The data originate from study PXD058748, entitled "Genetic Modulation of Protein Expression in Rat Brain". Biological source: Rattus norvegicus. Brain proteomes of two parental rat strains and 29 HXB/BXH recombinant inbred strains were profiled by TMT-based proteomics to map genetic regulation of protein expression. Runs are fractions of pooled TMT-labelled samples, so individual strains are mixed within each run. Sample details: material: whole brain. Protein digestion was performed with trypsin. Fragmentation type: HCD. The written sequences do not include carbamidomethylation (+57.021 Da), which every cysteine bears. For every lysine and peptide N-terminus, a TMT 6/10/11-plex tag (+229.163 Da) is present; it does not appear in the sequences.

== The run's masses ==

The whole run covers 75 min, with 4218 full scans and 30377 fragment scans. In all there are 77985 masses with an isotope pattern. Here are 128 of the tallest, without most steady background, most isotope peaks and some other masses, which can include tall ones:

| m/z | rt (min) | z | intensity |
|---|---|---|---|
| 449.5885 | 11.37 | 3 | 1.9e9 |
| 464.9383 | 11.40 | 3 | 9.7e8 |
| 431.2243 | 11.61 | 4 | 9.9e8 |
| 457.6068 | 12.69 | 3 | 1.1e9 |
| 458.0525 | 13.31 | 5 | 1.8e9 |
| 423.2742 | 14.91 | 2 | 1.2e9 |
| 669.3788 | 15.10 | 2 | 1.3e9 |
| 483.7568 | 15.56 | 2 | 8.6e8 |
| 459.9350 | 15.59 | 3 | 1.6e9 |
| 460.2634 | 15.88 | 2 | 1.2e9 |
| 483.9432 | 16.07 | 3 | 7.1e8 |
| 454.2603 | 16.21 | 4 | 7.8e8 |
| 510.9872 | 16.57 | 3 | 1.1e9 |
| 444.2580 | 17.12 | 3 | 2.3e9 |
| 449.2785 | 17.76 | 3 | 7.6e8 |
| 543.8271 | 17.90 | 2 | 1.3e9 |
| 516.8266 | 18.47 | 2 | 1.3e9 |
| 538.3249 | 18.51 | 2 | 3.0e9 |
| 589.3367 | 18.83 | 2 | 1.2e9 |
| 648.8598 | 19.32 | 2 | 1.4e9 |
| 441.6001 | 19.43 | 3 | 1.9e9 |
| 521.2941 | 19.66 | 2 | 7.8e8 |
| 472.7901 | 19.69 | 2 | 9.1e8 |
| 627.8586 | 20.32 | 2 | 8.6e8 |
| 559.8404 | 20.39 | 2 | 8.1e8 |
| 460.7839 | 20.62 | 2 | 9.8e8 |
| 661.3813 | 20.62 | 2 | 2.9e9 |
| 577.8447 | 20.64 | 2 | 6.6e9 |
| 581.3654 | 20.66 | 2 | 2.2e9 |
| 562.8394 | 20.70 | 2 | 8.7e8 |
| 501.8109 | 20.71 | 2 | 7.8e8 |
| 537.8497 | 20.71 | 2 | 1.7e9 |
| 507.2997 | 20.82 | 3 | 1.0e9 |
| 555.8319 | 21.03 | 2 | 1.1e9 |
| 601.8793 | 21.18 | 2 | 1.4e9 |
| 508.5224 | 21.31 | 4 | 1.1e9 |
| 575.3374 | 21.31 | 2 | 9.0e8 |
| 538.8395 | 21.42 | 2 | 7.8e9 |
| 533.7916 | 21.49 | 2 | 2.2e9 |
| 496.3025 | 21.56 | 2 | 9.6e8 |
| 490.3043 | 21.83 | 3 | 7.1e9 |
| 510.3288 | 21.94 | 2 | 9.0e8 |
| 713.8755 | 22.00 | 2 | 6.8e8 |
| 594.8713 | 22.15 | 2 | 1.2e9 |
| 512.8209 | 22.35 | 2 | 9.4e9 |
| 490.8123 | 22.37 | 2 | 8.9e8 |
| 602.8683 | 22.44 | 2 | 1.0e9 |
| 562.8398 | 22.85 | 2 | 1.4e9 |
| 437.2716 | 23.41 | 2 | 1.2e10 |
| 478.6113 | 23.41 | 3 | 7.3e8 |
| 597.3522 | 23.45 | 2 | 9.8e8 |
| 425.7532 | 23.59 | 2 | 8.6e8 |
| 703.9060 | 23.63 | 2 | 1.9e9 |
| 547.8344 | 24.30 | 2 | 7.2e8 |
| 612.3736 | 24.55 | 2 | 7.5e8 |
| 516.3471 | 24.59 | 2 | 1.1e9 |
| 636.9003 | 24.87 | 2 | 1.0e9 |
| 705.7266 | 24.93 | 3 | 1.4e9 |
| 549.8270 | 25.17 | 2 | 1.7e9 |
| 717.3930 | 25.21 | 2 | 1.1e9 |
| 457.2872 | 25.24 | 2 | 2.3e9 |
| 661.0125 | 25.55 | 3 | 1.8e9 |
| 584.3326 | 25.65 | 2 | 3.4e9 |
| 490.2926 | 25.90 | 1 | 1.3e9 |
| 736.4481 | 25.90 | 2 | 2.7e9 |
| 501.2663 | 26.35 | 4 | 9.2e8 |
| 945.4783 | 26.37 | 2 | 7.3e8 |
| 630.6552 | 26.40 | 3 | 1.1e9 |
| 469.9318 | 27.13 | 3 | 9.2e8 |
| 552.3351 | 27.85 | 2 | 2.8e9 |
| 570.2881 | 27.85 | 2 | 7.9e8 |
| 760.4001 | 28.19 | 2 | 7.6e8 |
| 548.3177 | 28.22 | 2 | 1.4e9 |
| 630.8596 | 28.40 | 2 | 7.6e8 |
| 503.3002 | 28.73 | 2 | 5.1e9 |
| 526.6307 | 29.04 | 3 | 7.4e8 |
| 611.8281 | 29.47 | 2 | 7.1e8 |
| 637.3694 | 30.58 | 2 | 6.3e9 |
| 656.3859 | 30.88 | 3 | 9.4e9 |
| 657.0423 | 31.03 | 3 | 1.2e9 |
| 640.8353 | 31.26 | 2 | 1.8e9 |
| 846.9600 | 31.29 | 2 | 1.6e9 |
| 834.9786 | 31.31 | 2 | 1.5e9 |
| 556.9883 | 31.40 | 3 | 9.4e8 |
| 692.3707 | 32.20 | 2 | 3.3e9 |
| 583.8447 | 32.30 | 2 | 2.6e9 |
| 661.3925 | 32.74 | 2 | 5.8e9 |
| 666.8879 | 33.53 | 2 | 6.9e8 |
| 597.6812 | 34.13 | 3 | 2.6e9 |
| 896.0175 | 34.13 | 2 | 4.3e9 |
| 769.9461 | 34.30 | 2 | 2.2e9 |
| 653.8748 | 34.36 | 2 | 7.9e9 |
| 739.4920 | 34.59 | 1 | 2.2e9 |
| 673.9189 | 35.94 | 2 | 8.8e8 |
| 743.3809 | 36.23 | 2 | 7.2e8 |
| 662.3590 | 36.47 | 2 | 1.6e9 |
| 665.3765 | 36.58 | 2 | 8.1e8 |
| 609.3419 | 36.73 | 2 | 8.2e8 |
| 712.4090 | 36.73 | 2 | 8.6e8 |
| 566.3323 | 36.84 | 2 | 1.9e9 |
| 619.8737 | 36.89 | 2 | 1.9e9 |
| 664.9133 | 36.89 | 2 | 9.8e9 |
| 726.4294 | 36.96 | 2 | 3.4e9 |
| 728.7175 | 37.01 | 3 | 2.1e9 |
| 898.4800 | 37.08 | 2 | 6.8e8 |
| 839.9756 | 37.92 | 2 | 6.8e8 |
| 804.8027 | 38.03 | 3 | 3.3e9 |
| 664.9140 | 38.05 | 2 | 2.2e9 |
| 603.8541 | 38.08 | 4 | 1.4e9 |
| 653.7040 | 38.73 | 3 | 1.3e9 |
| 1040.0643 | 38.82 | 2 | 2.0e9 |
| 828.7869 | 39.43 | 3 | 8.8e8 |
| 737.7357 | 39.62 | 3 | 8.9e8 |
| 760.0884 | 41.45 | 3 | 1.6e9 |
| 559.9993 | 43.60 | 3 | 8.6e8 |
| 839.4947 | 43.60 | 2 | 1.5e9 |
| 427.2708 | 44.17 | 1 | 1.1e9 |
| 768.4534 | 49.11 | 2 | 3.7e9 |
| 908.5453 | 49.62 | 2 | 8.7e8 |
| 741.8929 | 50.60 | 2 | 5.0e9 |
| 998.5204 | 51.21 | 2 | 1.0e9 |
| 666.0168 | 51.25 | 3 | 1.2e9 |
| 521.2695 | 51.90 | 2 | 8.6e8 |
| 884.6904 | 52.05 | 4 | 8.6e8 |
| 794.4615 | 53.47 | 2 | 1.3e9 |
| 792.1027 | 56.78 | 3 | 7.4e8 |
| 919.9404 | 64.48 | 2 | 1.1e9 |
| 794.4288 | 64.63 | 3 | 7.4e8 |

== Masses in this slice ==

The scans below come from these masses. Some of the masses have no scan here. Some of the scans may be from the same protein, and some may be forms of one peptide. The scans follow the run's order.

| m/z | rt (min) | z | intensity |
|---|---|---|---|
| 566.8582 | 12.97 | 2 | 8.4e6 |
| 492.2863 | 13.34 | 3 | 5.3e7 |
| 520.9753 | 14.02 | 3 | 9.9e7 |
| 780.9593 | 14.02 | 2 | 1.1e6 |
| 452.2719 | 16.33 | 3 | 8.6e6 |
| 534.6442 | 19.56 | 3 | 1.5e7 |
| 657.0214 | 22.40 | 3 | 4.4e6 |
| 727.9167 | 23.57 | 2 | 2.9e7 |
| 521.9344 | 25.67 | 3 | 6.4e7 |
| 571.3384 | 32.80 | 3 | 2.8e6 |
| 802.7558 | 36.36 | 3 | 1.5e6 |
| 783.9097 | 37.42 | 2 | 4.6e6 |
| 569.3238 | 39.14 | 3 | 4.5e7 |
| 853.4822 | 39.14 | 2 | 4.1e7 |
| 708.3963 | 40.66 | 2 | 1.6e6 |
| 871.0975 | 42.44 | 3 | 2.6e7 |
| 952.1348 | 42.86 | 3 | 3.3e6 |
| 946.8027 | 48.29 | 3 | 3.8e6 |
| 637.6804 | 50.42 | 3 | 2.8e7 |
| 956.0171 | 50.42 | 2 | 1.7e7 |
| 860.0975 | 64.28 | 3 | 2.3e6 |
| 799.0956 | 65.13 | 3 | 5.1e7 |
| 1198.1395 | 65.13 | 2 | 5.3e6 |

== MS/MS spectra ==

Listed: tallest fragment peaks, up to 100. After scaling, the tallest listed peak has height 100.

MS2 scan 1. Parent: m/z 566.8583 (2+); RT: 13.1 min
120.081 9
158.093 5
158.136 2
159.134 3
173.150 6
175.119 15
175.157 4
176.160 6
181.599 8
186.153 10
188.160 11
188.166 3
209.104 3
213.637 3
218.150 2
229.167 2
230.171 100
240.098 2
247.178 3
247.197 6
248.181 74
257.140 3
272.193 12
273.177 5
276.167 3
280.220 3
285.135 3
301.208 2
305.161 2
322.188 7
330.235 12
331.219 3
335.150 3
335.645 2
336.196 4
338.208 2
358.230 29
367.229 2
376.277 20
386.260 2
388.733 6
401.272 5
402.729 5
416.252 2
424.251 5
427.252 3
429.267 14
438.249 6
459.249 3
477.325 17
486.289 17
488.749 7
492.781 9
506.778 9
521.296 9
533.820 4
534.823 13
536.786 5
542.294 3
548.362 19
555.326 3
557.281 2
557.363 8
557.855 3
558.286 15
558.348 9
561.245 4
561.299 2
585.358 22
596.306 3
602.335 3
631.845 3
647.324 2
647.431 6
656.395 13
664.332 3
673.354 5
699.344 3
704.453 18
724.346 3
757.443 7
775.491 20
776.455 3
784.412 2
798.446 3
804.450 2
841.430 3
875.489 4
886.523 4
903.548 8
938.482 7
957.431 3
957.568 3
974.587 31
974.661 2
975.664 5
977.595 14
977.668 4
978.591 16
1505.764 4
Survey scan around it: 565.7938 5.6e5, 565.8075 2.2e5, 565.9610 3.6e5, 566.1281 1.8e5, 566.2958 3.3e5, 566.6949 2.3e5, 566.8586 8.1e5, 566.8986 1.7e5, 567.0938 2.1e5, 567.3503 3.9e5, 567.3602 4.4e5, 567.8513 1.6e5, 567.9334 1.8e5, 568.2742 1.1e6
Candidate sequences: {"QAGVATK": "near certain"}
Source protein: Glycogen debranching enzyme (Agl, A6HVA9)
Annotated peaks:
m/z 230.171: cleaved tag
m/z 330.235: a1
m/z 358.230: b1
m/z 376.277: y1
m/z 401.272: a2
m/z 429.267: b2
m/z 477.325: y2
m/z 486.289: b3
m/z 548.362: y3
m/z 557.363: a4
m/z 557.855: precursor-18(2+)
m/z 558.348: precursor-17(2+)
m/z 585.358: b4
m/z 647.431: y4
m/z 656.395: b5
m/z 704.453: y5
m/z 757.443: b6
m/z 775.491: y6

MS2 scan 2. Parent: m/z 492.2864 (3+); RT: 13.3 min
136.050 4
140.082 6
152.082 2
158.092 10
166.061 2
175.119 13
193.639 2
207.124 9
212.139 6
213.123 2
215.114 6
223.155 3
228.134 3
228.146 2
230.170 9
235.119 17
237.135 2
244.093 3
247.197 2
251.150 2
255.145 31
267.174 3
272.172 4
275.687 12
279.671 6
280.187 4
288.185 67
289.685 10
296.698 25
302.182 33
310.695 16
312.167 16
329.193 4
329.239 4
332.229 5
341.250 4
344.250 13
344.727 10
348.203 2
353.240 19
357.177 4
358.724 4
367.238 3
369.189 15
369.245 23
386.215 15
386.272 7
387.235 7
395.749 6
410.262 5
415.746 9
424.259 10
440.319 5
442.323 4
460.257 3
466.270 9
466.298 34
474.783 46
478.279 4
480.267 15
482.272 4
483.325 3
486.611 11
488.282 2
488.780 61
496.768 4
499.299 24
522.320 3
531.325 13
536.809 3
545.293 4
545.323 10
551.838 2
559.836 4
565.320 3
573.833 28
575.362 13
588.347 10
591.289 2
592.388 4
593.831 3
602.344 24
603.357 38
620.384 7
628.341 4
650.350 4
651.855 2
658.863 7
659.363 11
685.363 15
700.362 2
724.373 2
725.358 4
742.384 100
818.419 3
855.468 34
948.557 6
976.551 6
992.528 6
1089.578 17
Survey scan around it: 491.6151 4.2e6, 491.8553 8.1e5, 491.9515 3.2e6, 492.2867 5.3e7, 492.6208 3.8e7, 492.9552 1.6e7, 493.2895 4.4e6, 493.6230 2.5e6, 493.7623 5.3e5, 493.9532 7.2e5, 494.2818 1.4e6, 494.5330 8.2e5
Candidate sequences: {"RPHIGGELGGPR": "toss-up", "RPHLGGELGGPR": "toss-up"}
Source protein: Sodium/calcium exchanger 2 (Slc8a2, P48768) (or a close relative)
Annotated peaks (top candidate):
m/z 158.092: y1-17
m/z 175.119: y1
m/z 193.639: b1(2+)
m/z 207.124: int PH-28
m/z 223.155: int HI-28
m/z 228.134: int IGG
m/z 230.170: cleaved tag
m/z 235.119: int PH
m/z 244.093: int GGE
m/z 251.150: int HI
m/z 255.145: y2-17
m/z 272.172: y2
m/z 302.182: b3-17(2+)
m/z 310.695: b3(2+)
m/z 312.167: y3-17
m/z 329.193: y3
m/z 348.203: int PHI
m/z 357.177: int IGGE
m/z 358.724: b4-17(2+)
m/z 367.238: b4(2+)
m/z 369.189: y4-17
m/z 386.215: y4
m/z 386.272: b1
m/z 387.235: b5-17(2+)
m/z 395.749: b5(2+)
m/z 415.746: b6-17(2+)
m/z 424.259: b6(2+)
m/z 466.298: b2-17
m/z 480.267: b7-17(2+)
m/z 482.272: y5-17
m/z 483.325: b2
m/z 486.611: precursor-17(3+)
m/z 488.780: b7(2+)
m/z 496.768: y10(2+)
m/z 499.299: y5
m/z 536.809: b8-17(2+)
m/z 545.293: y11(2+)
m/z 545.323: b8(2+)
m/z 565.320: b9-17(2+)
m/z 573.833: b9(2+)
m/z 591.289: int PHIGGE
m/z 592.388: a3
m/z 593.831: b10-17(2+)
m/z 602.344: b10(2+)
m/z 603.357: b3-17
m/z 620.384: b3
m/z 628.341: y6
m/z 685.363: y7
m/z 724.373: y8-18
m/z 725.358: y8-17
m/z 742.384: y8
m/z 855.468: y9
m/z 948.557: a7
m/z 976.551: b7
m/z 992.528: y10
m/z 1089.578: y11

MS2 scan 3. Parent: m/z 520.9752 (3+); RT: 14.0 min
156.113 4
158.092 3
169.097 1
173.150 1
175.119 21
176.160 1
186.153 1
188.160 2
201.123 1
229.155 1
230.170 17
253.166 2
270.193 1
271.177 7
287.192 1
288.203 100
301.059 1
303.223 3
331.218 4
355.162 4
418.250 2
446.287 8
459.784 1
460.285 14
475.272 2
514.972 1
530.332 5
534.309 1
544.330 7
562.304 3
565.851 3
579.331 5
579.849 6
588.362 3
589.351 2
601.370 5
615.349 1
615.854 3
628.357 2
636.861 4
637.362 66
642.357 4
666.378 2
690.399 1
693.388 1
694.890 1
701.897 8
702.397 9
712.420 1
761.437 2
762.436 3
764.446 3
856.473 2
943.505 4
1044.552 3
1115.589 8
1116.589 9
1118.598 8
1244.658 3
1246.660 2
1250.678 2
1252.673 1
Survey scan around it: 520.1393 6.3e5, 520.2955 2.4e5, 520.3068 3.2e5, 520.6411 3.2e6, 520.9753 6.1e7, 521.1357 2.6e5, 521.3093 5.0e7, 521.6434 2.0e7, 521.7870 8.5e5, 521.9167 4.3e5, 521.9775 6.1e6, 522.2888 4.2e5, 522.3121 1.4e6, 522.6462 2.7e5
Candidate sequences: {"TSGSKPAADIR": "near certain"}
Source protein: Cell adhesion molecule 2 (Cadm2, Q1WIM2)
Annotated peaks:
m/z 158.092: y1-17
m/z 169.097: int PA
m/z 175.119: y1
m/z 230.170: cleaved tag
m/z 270.193: y2-18
m/z 271.177: y2-17
m/z 288.203: y2
m/z 303.223: a1
m/z 331.218: b1
m/z 355.162: int PAAD
m/z 418.250: b2
m/z 460.285: b5(2+)
m/z 475.272: b3
m/z 514.972: precursor-18(3+)
m/z 534.309: a4
m/z 544.330: b7(2+)
m/z 562.304: b4
m/z 579.849: b8(2+)
m/z 589.351: int SGSK
m/z 615.854: y10(2+)
m/z 628.357: b9-18(2+)
m/z 637.362: b9(2+)
m/z 642.357: y6

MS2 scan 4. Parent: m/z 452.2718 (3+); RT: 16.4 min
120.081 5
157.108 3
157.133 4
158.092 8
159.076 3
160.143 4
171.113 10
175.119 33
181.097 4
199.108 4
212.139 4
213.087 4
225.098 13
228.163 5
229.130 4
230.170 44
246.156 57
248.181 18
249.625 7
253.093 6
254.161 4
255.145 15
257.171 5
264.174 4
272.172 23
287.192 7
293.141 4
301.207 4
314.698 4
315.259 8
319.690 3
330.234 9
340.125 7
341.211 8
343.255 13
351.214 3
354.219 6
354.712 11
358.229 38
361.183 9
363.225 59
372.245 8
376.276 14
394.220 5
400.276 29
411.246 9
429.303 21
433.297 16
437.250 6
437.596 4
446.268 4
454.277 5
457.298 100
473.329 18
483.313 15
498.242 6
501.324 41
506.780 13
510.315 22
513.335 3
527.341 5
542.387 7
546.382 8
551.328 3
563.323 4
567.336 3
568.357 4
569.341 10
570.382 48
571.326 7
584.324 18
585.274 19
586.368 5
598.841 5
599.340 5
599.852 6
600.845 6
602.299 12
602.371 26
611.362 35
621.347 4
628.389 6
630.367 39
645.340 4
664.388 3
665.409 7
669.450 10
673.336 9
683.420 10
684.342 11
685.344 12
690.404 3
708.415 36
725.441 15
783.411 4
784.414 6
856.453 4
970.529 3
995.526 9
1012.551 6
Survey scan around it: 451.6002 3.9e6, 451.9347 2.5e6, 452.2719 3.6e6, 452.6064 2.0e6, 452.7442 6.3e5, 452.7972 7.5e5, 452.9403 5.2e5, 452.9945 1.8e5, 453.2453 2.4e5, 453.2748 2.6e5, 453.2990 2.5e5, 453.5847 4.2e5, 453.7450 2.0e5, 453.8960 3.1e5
Candidate sequences: {"LGTEPTVRPR": "near certain"}
Source protein: non-specific serine/threonine protein kinase (Ttbk1, A0A8I5ZQS3)
Annotated peaks:
m/z 157.108: y1-18
m/z 158.092: y1-17
m/z 175.119: y1
m/z 230.170: cleaved tag
m/z 254.161: y2-18
m/z 255.145: y2-17
m/z 264.174: y4(2+)
m/z 272.172: y2
m/z 314.698: y5(2+)
m/z 315.259: a1
m/z 343.255: b1
m/z 354.219: y6-18(2+)
m/z 354.712: y6-17(2+)
m/z 363.225: y6(2+)
m/z 400.276: b2
m/z 411.246: y3-17
m/z 446.268: precursor-18(3+)
m/z 454.277: int PTVR
m/z 473.329: a3
m/z 483.313: b3-18
m/z 501.324: b3
m/z 506.780: y9(2+)
m/z 510.315: y4-17
m/z 527.341: y4
m/z 551.328: int PTVRP
m/z 602.371: a4
m/z 611.362: y5-17
m/z 628.389: y5
m/z 630.367: b4
m/z 708.415: y6-17
m/z 725.441: y6
m/z 995.526: y9-17
m/z 1012.551: y9

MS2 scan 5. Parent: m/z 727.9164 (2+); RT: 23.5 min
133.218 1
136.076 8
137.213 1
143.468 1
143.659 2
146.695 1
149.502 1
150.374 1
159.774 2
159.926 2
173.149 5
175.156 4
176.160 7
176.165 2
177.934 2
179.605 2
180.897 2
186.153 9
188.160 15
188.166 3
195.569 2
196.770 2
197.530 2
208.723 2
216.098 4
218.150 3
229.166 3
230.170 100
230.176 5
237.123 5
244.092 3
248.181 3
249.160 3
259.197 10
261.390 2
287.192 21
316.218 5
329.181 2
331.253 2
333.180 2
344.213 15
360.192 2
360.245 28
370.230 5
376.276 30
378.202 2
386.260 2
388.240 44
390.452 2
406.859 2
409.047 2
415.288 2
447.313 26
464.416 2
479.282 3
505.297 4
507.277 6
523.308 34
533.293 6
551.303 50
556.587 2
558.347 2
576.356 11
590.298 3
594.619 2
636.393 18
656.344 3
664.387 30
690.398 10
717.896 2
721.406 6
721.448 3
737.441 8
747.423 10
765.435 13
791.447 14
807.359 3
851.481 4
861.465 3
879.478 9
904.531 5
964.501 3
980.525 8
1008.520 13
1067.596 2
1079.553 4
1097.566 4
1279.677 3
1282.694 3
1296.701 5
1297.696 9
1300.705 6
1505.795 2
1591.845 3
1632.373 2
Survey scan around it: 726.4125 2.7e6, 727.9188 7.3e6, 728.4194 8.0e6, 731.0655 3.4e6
Candidate sequences: {"GTYLTNEAK": "near certain"}
Source protein: Cell adhesion molecule 2 (Cadm2, Q1WIM2)
Annotated peaks:
m/z 136.076: imm(Y)
m/z 216.098: int TN
m/z 230.170: cleaved tag
m/z 244.092: int NE
m/z 259.197: a1
m/z 287.192: b1
m/z 329.181: int LTN
m/z 360.192: int TYL-18
m/z 360.245: a2
m/z 370.230: b2-18
m/z 376.276: y1
m/z 378.202: int TYL
m/z 388.240: b2
m/z 447.313: y2
m/z 523.308: a3
m/z 533.293: b3-18
m/z 551.303: b3
m/z 558.347: y3-18
m/z 576.356: y3
m/z 636.393: a4
m/z 664.387: b4
m/z 690.398: y4
m/z 737.441: a5
m/z 747.423: b5-18
m/z 765.435: b5
m/z 791.447: y5
m/z 851.481: a6
m/z 861.465: b6-18
m/z 879.478: b6
m/z 904.531: y6
m/z 980.525: a7
m/z 1008.520: b7
m/z 1067.596: y7
m/z 1079.553: b8

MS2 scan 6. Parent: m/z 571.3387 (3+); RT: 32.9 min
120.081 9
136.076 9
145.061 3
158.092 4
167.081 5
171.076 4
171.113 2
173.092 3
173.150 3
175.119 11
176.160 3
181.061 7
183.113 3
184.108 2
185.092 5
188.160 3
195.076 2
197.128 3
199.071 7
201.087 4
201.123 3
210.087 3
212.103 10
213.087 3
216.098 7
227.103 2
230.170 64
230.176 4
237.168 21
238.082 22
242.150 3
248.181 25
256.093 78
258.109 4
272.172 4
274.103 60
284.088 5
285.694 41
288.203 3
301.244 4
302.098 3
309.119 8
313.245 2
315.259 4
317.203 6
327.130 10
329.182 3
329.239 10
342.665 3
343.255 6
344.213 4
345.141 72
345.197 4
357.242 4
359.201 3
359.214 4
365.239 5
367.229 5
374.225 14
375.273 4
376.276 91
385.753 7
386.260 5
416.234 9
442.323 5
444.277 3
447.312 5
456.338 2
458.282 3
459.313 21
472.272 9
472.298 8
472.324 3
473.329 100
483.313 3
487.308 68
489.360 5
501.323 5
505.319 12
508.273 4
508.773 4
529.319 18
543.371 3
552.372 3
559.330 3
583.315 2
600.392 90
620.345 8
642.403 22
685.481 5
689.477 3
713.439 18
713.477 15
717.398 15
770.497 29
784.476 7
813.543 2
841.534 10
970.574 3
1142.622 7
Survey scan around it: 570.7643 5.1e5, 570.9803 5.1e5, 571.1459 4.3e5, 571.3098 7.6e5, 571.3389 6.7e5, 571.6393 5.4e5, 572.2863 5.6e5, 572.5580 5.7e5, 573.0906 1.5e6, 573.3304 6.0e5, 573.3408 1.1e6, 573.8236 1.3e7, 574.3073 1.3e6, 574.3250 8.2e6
Candidate sequences: {"SGIIIGAEGDPPK": "near certain"}
Source protein: Sodium/calcium exchanger 2 (Slc8a2, P48768)
Annotated peaks:
m/z 171.113: int GI
m/z 173.092: int AE-28
m/z 185.092: int DP-28
m/z 201.087: int AE
m/z 213.087: int DP
m/z 230.170: cleaved tag
m/z 237.168: y2(2+)
m/z 242.150: int IGA
m/z 258.109: int GAE
m/z 284.088: int EGD-18
m/z 285.694: y3(2+)
m/z 302.098: int EGD
m/z 317.203: b1
m/z 374.225: b2
m/z 376.276: y1
m/z 459.313: a3
m/z 473.329: y2
m/z 487.308: b3
m/z 552.372: y3-18
m/z 600.392: b4
m/z 685.481: a5
m/z 713.477: b5
m/z 770.497: b6
m/z 813.543: a7
m/z 841.534: b7
m/z 970.574: b8
m/z 1142.622: b10

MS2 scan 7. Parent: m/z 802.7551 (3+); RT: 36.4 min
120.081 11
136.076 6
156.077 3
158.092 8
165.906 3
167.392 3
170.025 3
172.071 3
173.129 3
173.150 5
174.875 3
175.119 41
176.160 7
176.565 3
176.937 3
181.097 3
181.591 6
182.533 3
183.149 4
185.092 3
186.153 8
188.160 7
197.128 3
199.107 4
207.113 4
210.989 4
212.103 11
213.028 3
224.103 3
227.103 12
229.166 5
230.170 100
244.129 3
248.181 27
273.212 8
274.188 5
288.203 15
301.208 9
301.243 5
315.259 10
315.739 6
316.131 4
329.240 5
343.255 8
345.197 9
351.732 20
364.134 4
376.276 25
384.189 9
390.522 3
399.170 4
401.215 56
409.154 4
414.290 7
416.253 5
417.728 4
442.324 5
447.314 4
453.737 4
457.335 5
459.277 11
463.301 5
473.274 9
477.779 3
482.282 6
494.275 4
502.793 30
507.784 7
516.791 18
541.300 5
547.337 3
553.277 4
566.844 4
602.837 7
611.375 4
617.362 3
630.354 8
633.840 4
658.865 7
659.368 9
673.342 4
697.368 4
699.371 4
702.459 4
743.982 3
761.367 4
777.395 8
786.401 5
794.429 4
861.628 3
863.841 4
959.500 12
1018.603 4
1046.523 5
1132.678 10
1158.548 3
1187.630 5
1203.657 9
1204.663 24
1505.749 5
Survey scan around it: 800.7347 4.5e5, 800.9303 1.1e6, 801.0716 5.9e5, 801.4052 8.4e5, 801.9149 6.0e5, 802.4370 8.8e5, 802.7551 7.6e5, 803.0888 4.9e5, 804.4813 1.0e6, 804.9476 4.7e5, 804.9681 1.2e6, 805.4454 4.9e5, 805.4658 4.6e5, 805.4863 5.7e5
Candidate sequences: {"KDENSINGMPNMTVELR": "near certain"}
Source protein: Glycogen debranching enzyme (Agl, A6HVA9)
Annotated peaks:
m/z 158.092: y1-17
m/z 175.119: y1
m/z 230.170: cleaved tag
m/z 288.203: y2
m/z 351.732: b2(2+)
m/z 416.253: b3(2+)
m/z 473.274: b4(2+)
m/z 507.784: b5-18(2+)
m/z 516.791: b5(2+)
m/z 617.362: y5
m/z 630.354: b7(2+)
m/z 658.865: b8(2+)
m/z 659.368: b8(2+) 13C
m/z 702.459: b2
m/z 959.500: y8

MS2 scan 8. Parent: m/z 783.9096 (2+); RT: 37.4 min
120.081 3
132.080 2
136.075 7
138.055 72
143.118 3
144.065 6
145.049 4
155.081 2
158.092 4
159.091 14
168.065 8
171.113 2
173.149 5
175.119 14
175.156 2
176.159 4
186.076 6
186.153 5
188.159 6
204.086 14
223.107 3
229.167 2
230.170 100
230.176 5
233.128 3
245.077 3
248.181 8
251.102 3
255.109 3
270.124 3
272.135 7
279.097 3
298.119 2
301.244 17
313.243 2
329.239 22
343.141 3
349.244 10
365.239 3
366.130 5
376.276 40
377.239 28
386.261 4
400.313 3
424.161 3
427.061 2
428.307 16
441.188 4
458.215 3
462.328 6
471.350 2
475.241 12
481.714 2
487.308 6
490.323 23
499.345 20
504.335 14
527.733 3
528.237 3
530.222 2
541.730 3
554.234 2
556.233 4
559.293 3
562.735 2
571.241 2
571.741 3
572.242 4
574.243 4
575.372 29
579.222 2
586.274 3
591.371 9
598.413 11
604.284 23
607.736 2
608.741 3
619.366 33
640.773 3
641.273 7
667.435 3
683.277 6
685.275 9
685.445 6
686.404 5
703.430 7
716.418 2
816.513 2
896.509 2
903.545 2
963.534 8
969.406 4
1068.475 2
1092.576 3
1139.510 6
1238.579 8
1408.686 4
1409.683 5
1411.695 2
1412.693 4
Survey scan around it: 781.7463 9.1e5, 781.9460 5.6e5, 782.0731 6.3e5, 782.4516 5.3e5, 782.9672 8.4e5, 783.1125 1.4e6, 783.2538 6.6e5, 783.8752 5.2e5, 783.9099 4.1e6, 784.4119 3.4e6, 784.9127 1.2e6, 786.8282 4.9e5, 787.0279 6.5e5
Candidate sequences: {"VVAVSYDEWNR": "near certain"}
Source protein: Glycogen debranching enzyme (Agl, A6HVA9)
Annotated peaks:
m/z 136.075: imm(Y)
m/z 158.092: y1-17
m/z 159.091: imm(W)
m/z 175.119: y1
m/z 230.170: cleaved tag
m/z 272.135: y2-17
m/z 301.244: a1
m/z 329.239: b1
m/z 366.130: int SYD
m/z 400.313: a2
m/z 428.307: b2
m/z 458.215: y3-17
m/z 471.350: a3
m/z 475.241: y3
m/z 499.345: b3
m/z 586.274: y4-18
m/z 598.413: b4
m/z 604.284: y4
m/z 667.435: b5-18
m/z 685.445: b5
m/z 963.534: b7
m/z 969.406: y7
m/z 1068.475: y8
m/z 1092.576: b8
m/z 1139.510: y9
m/z 1238.579: y10

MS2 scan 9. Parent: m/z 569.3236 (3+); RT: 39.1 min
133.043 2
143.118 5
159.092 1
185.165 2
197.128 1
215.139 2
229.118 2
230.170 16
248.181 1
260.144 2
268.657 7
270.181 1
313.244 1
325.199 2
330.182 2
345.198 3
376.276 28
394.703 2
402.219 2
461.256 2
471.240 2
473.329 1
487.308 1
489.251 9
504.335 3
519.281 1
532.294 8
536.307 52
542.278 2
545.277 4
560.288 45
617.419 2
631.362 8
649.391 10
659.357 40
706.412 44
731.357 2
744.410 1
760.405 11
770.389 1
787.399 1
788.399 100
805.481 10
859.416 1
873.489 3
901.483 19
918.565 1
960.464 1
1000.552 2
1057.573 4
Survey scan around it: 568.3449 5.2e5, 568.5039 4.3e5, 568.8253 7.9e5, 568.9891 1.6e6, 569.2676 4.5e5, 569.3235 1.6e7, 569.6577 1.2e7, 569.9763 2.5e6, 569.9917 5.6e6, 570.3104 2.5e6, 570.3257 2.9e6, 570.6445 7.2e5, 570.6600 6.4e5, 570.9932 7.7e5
Candidate sequences: {"DGSAVEIVGLCK": "near certain"}
Source protein: Glycogen debranching enzyme (Agl, A6HVA9)
Annotated peaks:
m/z 133.043: imm(C(cam))
m/z 229.118: int VE
m/z 230.170: cleaved tag
m/z 260.144: y2-17(2+)
m/z 268.657: y2(2+)
m/z 270.181: int IVG
m/z 325.199: y3(2+)
m/z 345.198: b1
m/z 376.276: y1
m/z 402.219: b2
m/z 461.256: a3
m/z 471.240: b3-18
m/z 489.251: b3
m/z 519.281: y2-17
m/z 532.294: a4
m/z 536.307: y2
m/z 542.278: b4-18
m/z 560.288: b4
m/z 631.362: a5
m/z 649.391: y3
m/z 659.357: b5
m/z 706.412: y4
m/z 760.405: a6
m/z 770.389: b6-18
m/z 788.399: b6
m/z 805.481: y5
m/z 873.489: a7
m/z 901.483: b7
m/z 918.565: y6
m/z 1000.552: b8
m/z 1057.573: b9
Further peaks fit a co-eluting peptide: EGEWQTMIQK, charge 3, m/z 569.98; its peaks: y2 504.335, b3 545.277, y3 617.419, b4 731.357, b5 859.416, b6 960.464

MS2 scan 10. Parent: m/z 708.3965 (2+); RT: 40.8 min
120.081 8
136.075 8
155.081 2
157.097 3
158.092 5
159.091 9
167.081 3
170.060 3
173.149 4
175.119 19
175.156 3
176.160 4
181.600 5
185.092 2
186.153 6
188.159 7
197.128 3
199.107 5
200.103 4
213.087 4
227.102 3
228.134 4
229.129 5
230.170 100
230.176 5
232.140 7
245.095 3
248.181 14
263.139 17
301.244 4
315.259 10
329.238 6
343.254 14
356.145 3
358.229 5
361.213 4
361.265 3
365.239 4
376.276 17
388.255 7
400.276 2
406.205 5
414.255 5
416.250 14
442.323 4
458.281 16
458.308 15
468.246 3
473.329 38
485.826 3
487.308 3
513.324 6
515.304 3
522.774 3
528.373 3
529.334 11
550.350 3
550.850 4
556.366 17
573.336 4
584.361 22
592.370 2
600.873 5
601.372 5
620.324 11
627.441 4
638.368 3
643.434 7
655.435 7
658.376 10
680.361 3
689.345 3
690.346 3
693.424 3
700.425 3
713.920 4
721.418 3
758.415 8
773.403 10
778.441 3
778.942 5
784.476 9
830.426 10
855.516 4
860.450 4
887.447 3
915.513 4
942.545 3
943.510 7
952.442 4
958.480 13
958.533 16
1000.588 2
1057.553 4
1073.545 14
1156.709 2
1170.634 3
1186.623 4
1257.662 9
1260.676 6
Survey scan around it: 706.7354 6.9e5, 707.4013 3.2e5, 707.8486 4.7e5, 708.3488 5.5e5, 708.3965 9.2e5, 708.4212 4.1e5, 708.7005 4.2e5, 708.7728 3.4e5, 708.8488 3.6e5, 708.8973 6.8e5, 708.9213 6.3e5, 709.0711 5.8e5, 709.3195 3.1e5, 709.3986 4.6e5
Candidate sequences: {"LWEGQDVLAR": "near certain"}
Source protein: PHD finger protein 1 (Phf1, A0ABK0KW73)
Annotated peaks:
m/z 158.092: y1-17
m/z 159.091: imm(W)
m/z 175.119: y1
m/z 229.129: y2-17
m/z 230.170: cleaved tag
m/z 315.259: a1
m/z 343.254: b1
m/z 458.308: y4
m/z 529.334: b2
m/z 573.336: y5
m/z 658.376: b3
m/z 758.415: y7
m/z 958.480: b6
m/z 1057.553: b7
m/z 1073.545: y9
m/z 1170.634: b8

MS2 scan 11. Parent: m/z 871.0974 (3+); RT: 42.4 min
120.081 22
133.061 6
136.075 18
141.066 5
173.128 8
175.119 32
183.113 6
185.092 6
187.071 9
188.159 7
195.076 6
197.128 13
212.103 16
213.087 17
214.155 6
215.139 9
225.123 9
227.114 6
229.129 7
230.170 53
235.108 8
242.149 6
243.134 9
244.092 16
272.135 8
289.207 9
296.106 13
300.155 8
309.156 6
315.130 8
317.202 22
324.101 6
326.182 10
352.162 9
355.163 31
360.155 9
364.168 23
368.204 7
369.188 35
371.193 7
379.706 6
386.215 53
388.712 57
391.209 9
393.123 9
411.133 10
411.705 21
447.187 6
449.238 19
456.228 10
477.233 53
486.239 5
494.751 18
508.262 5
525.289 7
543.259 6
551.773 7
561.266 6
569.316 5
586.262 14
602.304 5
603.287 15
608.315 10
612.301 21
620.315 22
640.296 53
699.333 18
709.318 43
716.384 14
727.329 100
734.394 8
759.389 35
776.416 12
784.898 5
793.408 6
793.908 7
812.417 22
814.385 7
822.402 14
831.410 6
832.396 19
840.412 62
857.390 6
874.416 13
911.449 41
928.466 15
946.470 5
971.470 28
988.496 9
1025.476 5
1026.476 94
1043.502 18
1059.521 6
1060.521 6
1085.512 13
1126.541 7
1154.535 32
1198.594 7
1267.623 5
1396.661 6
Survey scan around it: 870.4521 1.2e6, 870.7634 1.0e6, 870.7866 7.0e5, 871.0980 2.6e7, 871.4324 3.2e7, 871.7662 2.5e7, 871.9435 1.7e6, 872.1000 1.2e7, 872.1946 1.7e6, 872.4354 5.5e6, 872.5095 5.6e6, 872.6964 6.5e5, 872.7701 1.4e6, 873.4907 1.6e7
Candidate sequences: {"SCYSLADQLELNPDFSRPNR": "near certain"}
Source protein: Glycogen debranching enzyme (Agl, A6HVA9)
Annotated peaks:
m/z 120.081: imm(F)
m/z 136.075: imm(Y)
m/z 175.119: y1
m/z 185.092: int PD-28
m/z 187.071: int AD
m/z 212.103: int NP
m/z 213.087: int PD
m/z 214.155: int QL-28
m/z 215.139: int LE-28
m/z 225.123: int LE-18
m/z 230.170: cleaved tag
m/z 235.108: int FS
m/z 242.149: int QL
m/z 243.134: int LE
m/z 244.092: int DQ
m/z 272.135: y2-17
m/z 289.207: a1
m/z 296.106: int CY-28
m/z 300.155: int LAD
m/z 315.130: int ADQ
m/z 317.202: b1
m/z 324.101: int CY
m/z 360.155: int PDF
m/z 368.204: y3-18
m/z 369.188: y3-17
m/z 371.193: int QLE
m/z 379.706: y6-18(2+)
m/z 386.215: y3
m/z 388.712: y6(2+)
m/z 391.209: int FSR
m/z 393.123: int CYS-18
m/z 411.133: int CYS
m/z 447.187: int PDFS
m/z 449.238: a2
m/z 477.233: b2
m/z 486.239: y8-17(2+)
m/z 494.751: y8(2+)
m/z 525.289: y4-17
m/z 543.259: y9-17(2+)
m/z 551.773: y9(2+)
m/z 603.287: int PDFSR
m/z 608.315: y10(2+)
m/z 612.301: a3
m/z 640.296: b3
m/z 699.333: a4
m/z 709.318: b4-18
m/z 727.329: b4
m/z 759.389: y6-17
m/z 776.416: y6
m/z 784.898: y13-17(2+)
m/z 793.408: y13(2+)
m/z 793.908: y13(2+) 13C
m/z 812.417: a5
m/z 822.402: b5-18
m/z 840.412: b5
m/z 874.416: y7-17
m/z 911.449: b6
m/z 971.470: y8-17
m/z 988.496: y8
m/z 1026.476: b7
m/z 1059.521: y18-17(2+)
m/z 1085.512: y9-17
m/z 1126.541: a8
m/z 1154.535: b8
m/z 1198.594: y10-17
m/z 1267.623: b9
m/z 1396.661: b10

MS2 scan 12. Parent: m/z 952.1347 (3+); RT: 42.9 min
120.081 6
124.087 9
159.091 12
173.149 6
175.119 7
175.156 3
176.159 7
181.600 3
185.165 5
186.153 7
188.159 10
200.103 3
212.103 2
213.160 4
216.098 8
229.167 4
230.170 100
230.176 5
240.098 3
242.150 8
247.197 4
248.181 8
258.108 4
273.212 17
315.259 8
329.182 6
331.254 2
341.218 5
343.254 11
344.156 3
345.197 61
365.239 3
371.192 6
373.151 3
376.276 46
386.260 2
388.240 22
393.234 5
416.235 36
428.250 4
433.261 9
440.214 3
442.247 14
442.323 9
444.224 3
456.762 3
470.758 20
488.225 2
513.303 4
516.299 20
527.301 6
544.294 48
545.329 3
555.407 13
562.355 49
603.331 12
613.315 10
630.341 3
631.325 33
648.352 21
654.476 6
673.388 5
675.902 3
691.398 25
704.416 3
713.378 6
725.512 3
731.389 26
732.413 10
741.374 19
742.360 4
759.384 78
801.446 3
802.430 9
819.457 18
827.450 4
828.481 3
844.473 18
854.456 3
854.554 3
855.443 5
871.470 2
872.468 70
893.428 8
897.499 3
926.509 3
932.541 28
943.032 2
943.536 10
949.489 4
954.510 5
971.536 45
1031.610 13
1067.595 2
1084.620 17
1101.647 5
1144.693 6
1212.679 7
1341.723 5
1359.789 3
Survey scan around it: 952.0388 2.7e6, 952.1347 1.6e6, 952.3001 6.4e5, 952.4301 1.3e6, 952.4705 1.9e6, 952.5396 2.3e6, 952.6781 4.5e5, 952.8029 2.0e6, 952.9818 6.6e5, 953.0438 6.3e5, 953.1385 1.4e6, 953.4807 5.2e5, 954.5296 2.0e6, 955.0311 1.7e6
Candidate sequences: {"IVLVAEQRPDSSEEDSFQWM(ox)SR": "very likely"}
Source protein: Disco-interacting protein 2 homolog A (Dip2a, F1LZ43)
Annotated peaks:
m/z 120.081: imm(F)
m/z 159.091: imm(W)
m/z 175.119: y1
m/z 230.170: cleaved tag
m/z 315.259: a1
m/z 343.254: b1
m/z 442.323: b2
m/z 555.407: b3
m/z 654.476: b4
m/z 675.902: b10(2+)
m/z 725.512: b5
m/z 827.450: b13(2+)
m/z 854.554: b6
m/z 893.428: y7-64
m/z 949.489: b15(2+)

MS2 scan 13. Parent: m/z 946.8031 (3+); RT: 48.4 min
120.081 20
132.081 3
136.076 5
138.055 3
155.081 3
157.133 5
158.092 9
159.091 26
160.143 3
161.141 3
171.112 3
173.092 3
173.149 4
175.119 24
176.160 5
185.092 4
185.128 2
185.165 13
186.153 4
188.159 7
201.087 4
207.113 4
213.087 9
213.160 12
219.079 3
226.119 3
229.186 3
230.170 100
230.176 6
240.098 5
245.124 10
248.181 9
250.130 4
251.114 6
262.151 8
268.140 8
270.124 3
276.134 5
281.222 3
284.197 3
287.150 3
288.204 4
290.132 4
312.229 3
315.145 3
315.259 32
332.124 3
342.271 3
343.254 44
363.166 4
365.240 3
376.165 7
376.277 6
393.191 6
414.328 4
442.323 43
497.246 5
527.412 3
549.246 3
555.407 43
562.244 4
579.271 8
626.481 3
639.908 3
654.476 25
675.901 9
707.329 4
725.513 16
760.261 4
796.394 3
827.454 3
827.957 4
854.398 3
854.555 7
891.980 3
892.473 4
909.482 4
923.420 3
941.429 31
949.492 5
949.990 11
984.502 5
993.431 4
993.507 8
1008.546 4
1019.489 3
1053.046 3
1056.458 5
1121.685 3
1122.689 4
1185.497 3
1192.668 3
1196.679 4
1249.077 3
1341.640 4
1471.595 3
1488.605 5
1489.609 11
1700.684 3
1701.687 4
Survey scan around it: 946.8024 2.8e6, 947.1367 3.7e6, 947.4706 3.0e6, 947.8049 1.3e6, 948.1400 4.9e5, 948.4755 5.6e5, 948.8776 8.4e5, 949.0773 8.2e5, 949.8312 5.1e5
Against scan 12, this peptide measures about 15.99 Da lighter. Recurring here: scan 12's b3, b4, b5, b6, b10(2+), b13(2+), b15(2+) and y1.
Candidate sequences: {"IVLVAEQRPDSSEEDSFQWMSR": "near certain"}
Source protein: Disco-interacting protein 2 homolog A (Dip2a, F1LZ43)
Annotated peaks:
m/z 120.081: imm(F)
m/z 158.092: y1-17
m/z 159.091: imm(W)
m/z 171.112: int VA
m/z 173.092: int AE-28
m/z 175.119: y1
m/z 185.092: int PD-28
m/z 185.165: int VL-28
m/z 201.087: int AE
m/z 213.087: int PD
m/z 213.160: int VL
m/z 219.079: int MS
m/z 230.170: cleaved tag
m/z 245.124: y2-17
m/z 262.151: y2
m/z 276.134: int FQ
m/z 284.197: int LVA
m/z 287.150: int QW-28
m/z 312.229: int VLV
m/z 315.145: int QW
m/z 315.259: a1
m/z 343.254: b1
m/z 363.166: int SFQ
m/z 376.165: y3-17
m/z 393.191: y3
m/z 414.328: a2
m/z 442.323: b2
m/z 497.246: int QRPD
m/z 527.412: a3
m/z 549.246: int SFQW
m/z 555.407: b3
m/z 562.244: y4-17
m/z 579.271: y4
m/z 626.481: a4
m/z 654.476: b4
m/z 675.901: b10(2+)
m/z 707.329: y5
m/z 725.513: b5
m/z 827.454: b13(2+)
m/z 827.957: b13(2+) 13C
m/z 854.398: y6
m/z 854.555: b6
m/z 891.980: b14(2+)
m/z 892.473: b14(2+) 13C
m/z 923.420: y7-18
m/z 941.429: y7
m/z 949.492: b15(2+)
m/z 949.990: b15(2+) 13C
m/z 1056.458: y8
m/z 1121.685: b8-17
m/z 1185.497: y9
m/z 1488.605: y12
m/z 1700.684: y14
m/z 1701.687: y14 13C

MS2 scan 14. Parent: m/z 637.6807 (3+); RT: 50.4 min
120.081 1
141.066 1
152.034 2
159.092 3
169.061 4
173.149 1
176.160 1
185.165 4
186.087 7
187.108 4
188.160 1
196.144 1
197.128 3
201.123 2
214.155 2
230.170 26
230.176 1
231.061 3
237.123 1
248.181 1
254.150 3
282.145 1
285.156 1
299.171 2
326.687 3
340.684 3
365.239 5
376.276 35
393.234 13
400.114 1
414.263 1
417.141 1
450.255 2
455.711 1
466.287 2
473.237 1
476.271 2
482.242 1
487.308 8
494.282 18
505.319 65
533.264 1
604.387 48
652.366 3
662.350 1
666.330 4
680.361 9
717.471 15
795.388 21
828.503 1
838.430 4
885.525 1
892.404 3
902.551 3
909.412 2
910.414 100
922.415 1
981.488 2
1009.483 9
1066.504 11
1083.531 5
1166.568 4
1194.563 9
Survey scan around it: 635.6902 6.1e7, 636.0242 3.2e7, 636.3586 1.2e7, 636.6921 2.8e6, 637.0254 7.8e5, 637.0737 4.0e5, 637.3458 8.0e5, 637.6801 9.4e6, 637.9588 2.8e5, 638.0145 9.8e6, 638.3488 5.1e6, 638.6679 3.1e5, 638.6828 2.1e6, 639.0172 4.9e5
Candidate sequences: {"YTWDDVGQLVEK": "near certain"}
Source protein: Glycogen debranching enzyme (Agl, A6HVA9)
Annotated peaks:
m/z 159.092: imm(W)
m/z 186.087: int GQ
m/z 230.170: cleaved tag
m/z 231.061: int DD
m/z 285.156: int VGQ
m/z 299.171: int GQL
m/z 365.239: a1
m/z 376.276: y1
m/z 393.234: b1
m/z 414.263: y5-18(2+)
m/z 417.141: int WDD
m/z 466.287: a2
m/z 476.271: b2-18
m/z 487.308: y2-18
m/z 494.282: b2
m/z 505.319: y2
m/z 604.387: y3
m/z 652.366: a3
m/z 662.350: b3-18
m/z 680.361: b3
m/z 717.471: y4
m/z 795.388: b4
m/z 828.503: y5-17
m/z 885.525: y6-17
m/z 892.404: b5-18
m/z 902.551: y6
m/z 910.414: b5
m/z 981.488: a6
m/z 1009.483: b6
m/z 1066.504: b7
m/z 1166.568: a8
m/z 1194.563: b8

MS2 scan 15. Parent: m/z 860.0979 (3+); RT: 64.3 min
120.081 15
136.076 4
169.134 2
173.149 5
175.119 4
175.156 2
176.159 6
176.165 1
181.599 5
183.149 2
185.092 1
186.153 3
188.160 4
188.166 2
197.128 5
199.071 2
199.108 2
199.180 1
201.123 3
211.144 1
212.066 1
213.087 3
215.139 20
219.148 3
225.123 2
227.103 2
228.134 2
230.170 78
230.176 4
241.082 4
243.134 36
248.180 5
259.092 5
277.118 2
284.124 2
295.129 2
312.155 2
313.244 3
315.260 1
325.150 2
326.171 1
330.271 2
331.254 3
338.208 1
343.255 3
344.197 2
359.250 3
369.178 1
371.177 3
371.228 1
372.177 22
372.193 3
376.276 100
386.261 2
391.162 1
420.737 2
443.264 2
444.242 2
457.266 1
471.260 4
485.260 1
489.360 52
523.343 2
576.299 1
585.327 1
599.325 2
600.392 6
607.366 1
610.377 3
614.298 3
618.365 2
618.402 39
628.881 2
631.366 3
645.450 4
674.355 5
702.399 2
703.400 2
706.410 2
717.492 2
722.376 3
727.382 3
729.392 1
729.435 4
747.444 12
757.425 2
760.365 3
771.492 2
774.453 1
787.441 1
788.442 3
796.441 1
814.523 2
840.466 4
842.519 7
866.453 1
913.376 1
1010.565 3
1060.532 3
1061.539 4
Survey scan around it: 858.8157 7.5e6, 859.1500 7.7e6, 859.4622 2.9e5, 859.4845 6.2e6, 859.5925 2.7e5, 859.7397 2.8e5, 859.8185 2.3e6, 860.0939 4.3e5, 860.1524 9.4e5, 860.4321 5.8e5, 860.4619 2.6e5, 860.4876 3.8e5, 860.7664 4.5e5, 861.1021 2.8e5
Candidate sequences: {"GPDDLLLGMFYDTDDASFK": "very likely"}
Source protein: CD302 antigen (Cd302, Q5FVR3)
Annotated peaks:
m/z 120.081: imm(F)
m/z 136.076: imm(Y)
m/z 230.170: cleaved tag
m/z 359.250: y1-17
m/z 376.276: y1
m/z 523.343: y2
m/z 610.377: y3
m/z 614.298: b4
m/z 727.382: b5
m/z 796.441: y5
m/z 840.466: b6
m/z 1010.565: b8

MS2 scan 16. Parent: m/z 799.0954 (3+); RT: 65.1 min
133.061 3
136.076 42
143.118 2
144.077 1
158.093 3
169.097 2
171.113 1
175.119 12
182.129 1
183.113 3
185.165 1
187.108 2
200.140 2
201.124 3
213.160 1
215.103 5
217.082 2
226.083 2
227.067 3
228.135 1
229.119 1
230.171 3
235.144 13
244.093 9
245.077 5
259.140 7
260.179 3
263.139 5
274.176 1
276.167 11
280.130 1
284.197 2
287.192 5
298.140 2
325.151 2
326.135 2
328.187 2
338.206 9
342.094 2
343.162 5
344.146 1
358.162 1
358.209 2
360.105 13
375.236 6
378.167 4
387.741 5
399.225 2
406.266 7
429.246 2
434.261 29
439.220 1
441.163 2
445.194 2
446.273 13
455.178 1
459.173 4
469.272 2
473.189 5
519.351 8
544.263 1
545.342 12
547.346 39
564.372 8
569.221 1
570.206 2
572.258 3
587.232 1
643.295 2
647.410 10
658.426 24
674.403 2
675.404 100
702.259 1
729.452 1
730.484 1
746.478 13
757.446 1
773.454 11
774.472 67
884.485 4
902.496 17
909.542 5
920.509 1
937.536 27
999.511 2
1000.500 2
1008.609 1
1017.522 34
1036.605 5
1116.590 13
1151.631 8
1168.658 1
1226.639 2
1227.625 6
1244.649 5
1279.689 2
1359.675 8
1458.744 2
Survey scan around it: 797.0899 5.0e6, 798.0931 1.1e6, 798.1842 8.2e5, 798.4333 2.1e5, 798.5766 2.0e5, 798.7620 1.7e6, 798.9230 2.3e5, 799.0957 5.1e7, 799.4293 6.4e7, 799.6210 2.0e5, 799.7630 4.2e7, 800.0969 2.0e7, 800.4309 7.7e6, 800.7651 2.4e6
Candidate sequences: {"GFIQVYVDQVDEDIVAVTR": "near certain"}
Source protein: Glycogen debranching enzyme (Agl, A6HVA9)
Annotated peaks:
m/z 136.076: imm(Y)
m/z 143.118: int VA-28
m/z 158.093: y1-17
m/z 171.113: int VA
m/z 175.119: y1
m/z 183.113: int VT-18
m/z 185.165: int IV-28
m/z 187.108: int VD-28
m/z 200.140: int QV-28
m/z 201.124: int VT
m/z 213.160: int IV
m/z 215.103: int VD
m/z 217.082: int DE-28
m/z 227.067: int DE-18
m/z 228.135: int QV
m/z 229.119: int DI
m/z 230.171: cleaved tag
m/z 235.144: int VY-28
m/z 244.093: int DQ
m/z 245.077: int DE
m/z 259.140: y2-17
m/z 263.139: int VY
m/z 276.167: y2
m/z 284.197: int IVA
m/z 287.192: b1
m/z 326.135: int VDE-18
m/z 328.187: int DIV
m/z 342.094: int DED-18
m/z 343.162: int VDQ
m/z 344.146: int VDE
m/z 358.162: int EDI
m/z 358.209: y3-17
m/z 360.105: int DED
m/z 375.236: y3
m/z 378.167: int YVD
m/z 399.225: int DIVA
m/z 406.266: a2
m/z 429.246: y4-17
m/z 434.261: b2
m/z 446.273: y4
m/z 459.173: int VDED
m/z 473.189: int DEDI
m/z 519.351: a3
m/z 545.342: y5
m/z 547.346: b3
m/z 647.410: a4
m/z 658.426: y6
m/z 675.404: b4
m/z 746.478: a5
m/z 757.446: b5-17
m/z 773.454: y7
m/z 774.472: b5
m/z 884.485: y8-18
m/z 902.496: y8
m/z 909.542: a6
m/z 920.509: b6-17
m/z 937.536: b6
m/z 999.511: y9-18
m/z 1000.500: y9-17
m/z 1008.609: a7
m/z 1017.522: y9
m/z 1036.605: b7
m/z 1116.590: y10
m/z 1151.631: b8
m/z 1226.639: y11-18
m/z 1227.625: y11-17
m/z 1244.649: y11
m/z 1279.689: b9
m/z 1359.675: y12
m/z 1458.744: y13

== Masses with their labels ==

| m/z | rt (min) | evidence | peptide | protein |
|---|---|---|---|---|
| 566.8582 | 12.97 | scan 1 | QAGVATK | Agl |
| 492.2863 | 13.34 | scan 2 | RPHIGGELGGPR (I or L uncertain) | Slc8a2 (or a close relative) |
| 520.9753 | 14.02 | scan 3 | TSGSKPAADIR | Cadm2 |
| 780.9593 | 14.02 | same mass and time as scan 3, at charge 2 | TSGSKPAADIR | Cadm2 |
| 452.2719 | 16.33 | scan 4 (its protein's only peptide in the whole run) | LGTEPTVRPR | Ttbk1 (rests on one peptide) |
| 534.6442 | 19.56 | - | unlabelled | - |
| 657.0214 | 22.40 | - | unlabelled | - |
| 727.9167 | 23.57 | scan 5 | GTYLTNEAK | Cadm2 |
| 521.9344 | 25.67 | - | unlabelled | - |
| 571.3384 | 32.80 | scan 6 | SGIIIGAEGDPPK | Slc8a2 |
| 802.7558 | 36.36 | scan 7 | KDENSINGMPNMTVELR | Agl |
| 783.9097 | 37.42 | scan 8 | VVAVSYDEWNR | Agl |
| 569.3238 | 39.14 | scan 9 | DGSAVEIVGLCK | Agl |
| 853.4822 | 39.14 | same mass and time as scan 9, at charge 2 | DGSAVEIVGLCK | Agl |
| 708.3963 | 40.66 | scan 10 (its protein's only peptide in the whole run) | LWEGQDVLAR | Phf1 (rests on one peptide) |
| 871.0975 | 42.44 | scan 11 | SCYSLADQLELNPDFSRPNR | Agl |
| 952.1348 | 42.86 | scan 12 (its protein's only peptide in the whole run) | IVLVAEQRPDSSEEDSFQWM(ox)SR | Dip2a (rests on one peptide) |
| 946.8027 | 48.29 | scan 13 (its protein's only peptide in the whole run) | IVLVAEQRPDSSEEDSFQWMSR | Dip2a (rests on one peptide) |
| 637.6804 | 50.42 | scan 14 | YTWDDVGQLVEK | Agl |
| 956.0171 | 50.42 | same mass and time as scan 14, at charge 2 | YTWDDVGQLVEK | Agl |
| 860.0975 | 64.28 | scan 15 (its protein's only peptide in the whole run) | GPDDLLLGMFYDTDDASFK | Cd302 (rests on one peptide) |
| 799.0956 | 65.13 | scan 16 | GFIQVYVDQVDEDIVAVTR | Agl |
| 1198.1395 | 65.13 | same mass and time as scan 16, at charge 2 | GFIQVYVDQVDEDIVAVTR | Agl |

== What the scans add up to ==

- Scans 1, 7, 8, 9, 11, 14 and 16: 7 peptides of Glycogen debranching enzyme (Agl, A6HVA9). These scans cover residues 171-190, 192-203, 716-734, 791-807, 820-826, 1280-1291 and 1319-1329 of its 1532 residues.
- Scans 2 and 6: 2 peptides of Sodium/calcium exchanger 2 (Slc8a2, P48768). These scans cover residues 266-278 and 878-889 of its 921 residues. 1 of the peptides could also come from a close relative.
- Scans 3 and 5: 2 peptides of Cell adhesion molecule 2 (Cadm2, Q1WIM2). These scans cover residues 148-158 and 397-405 of its 435 residues.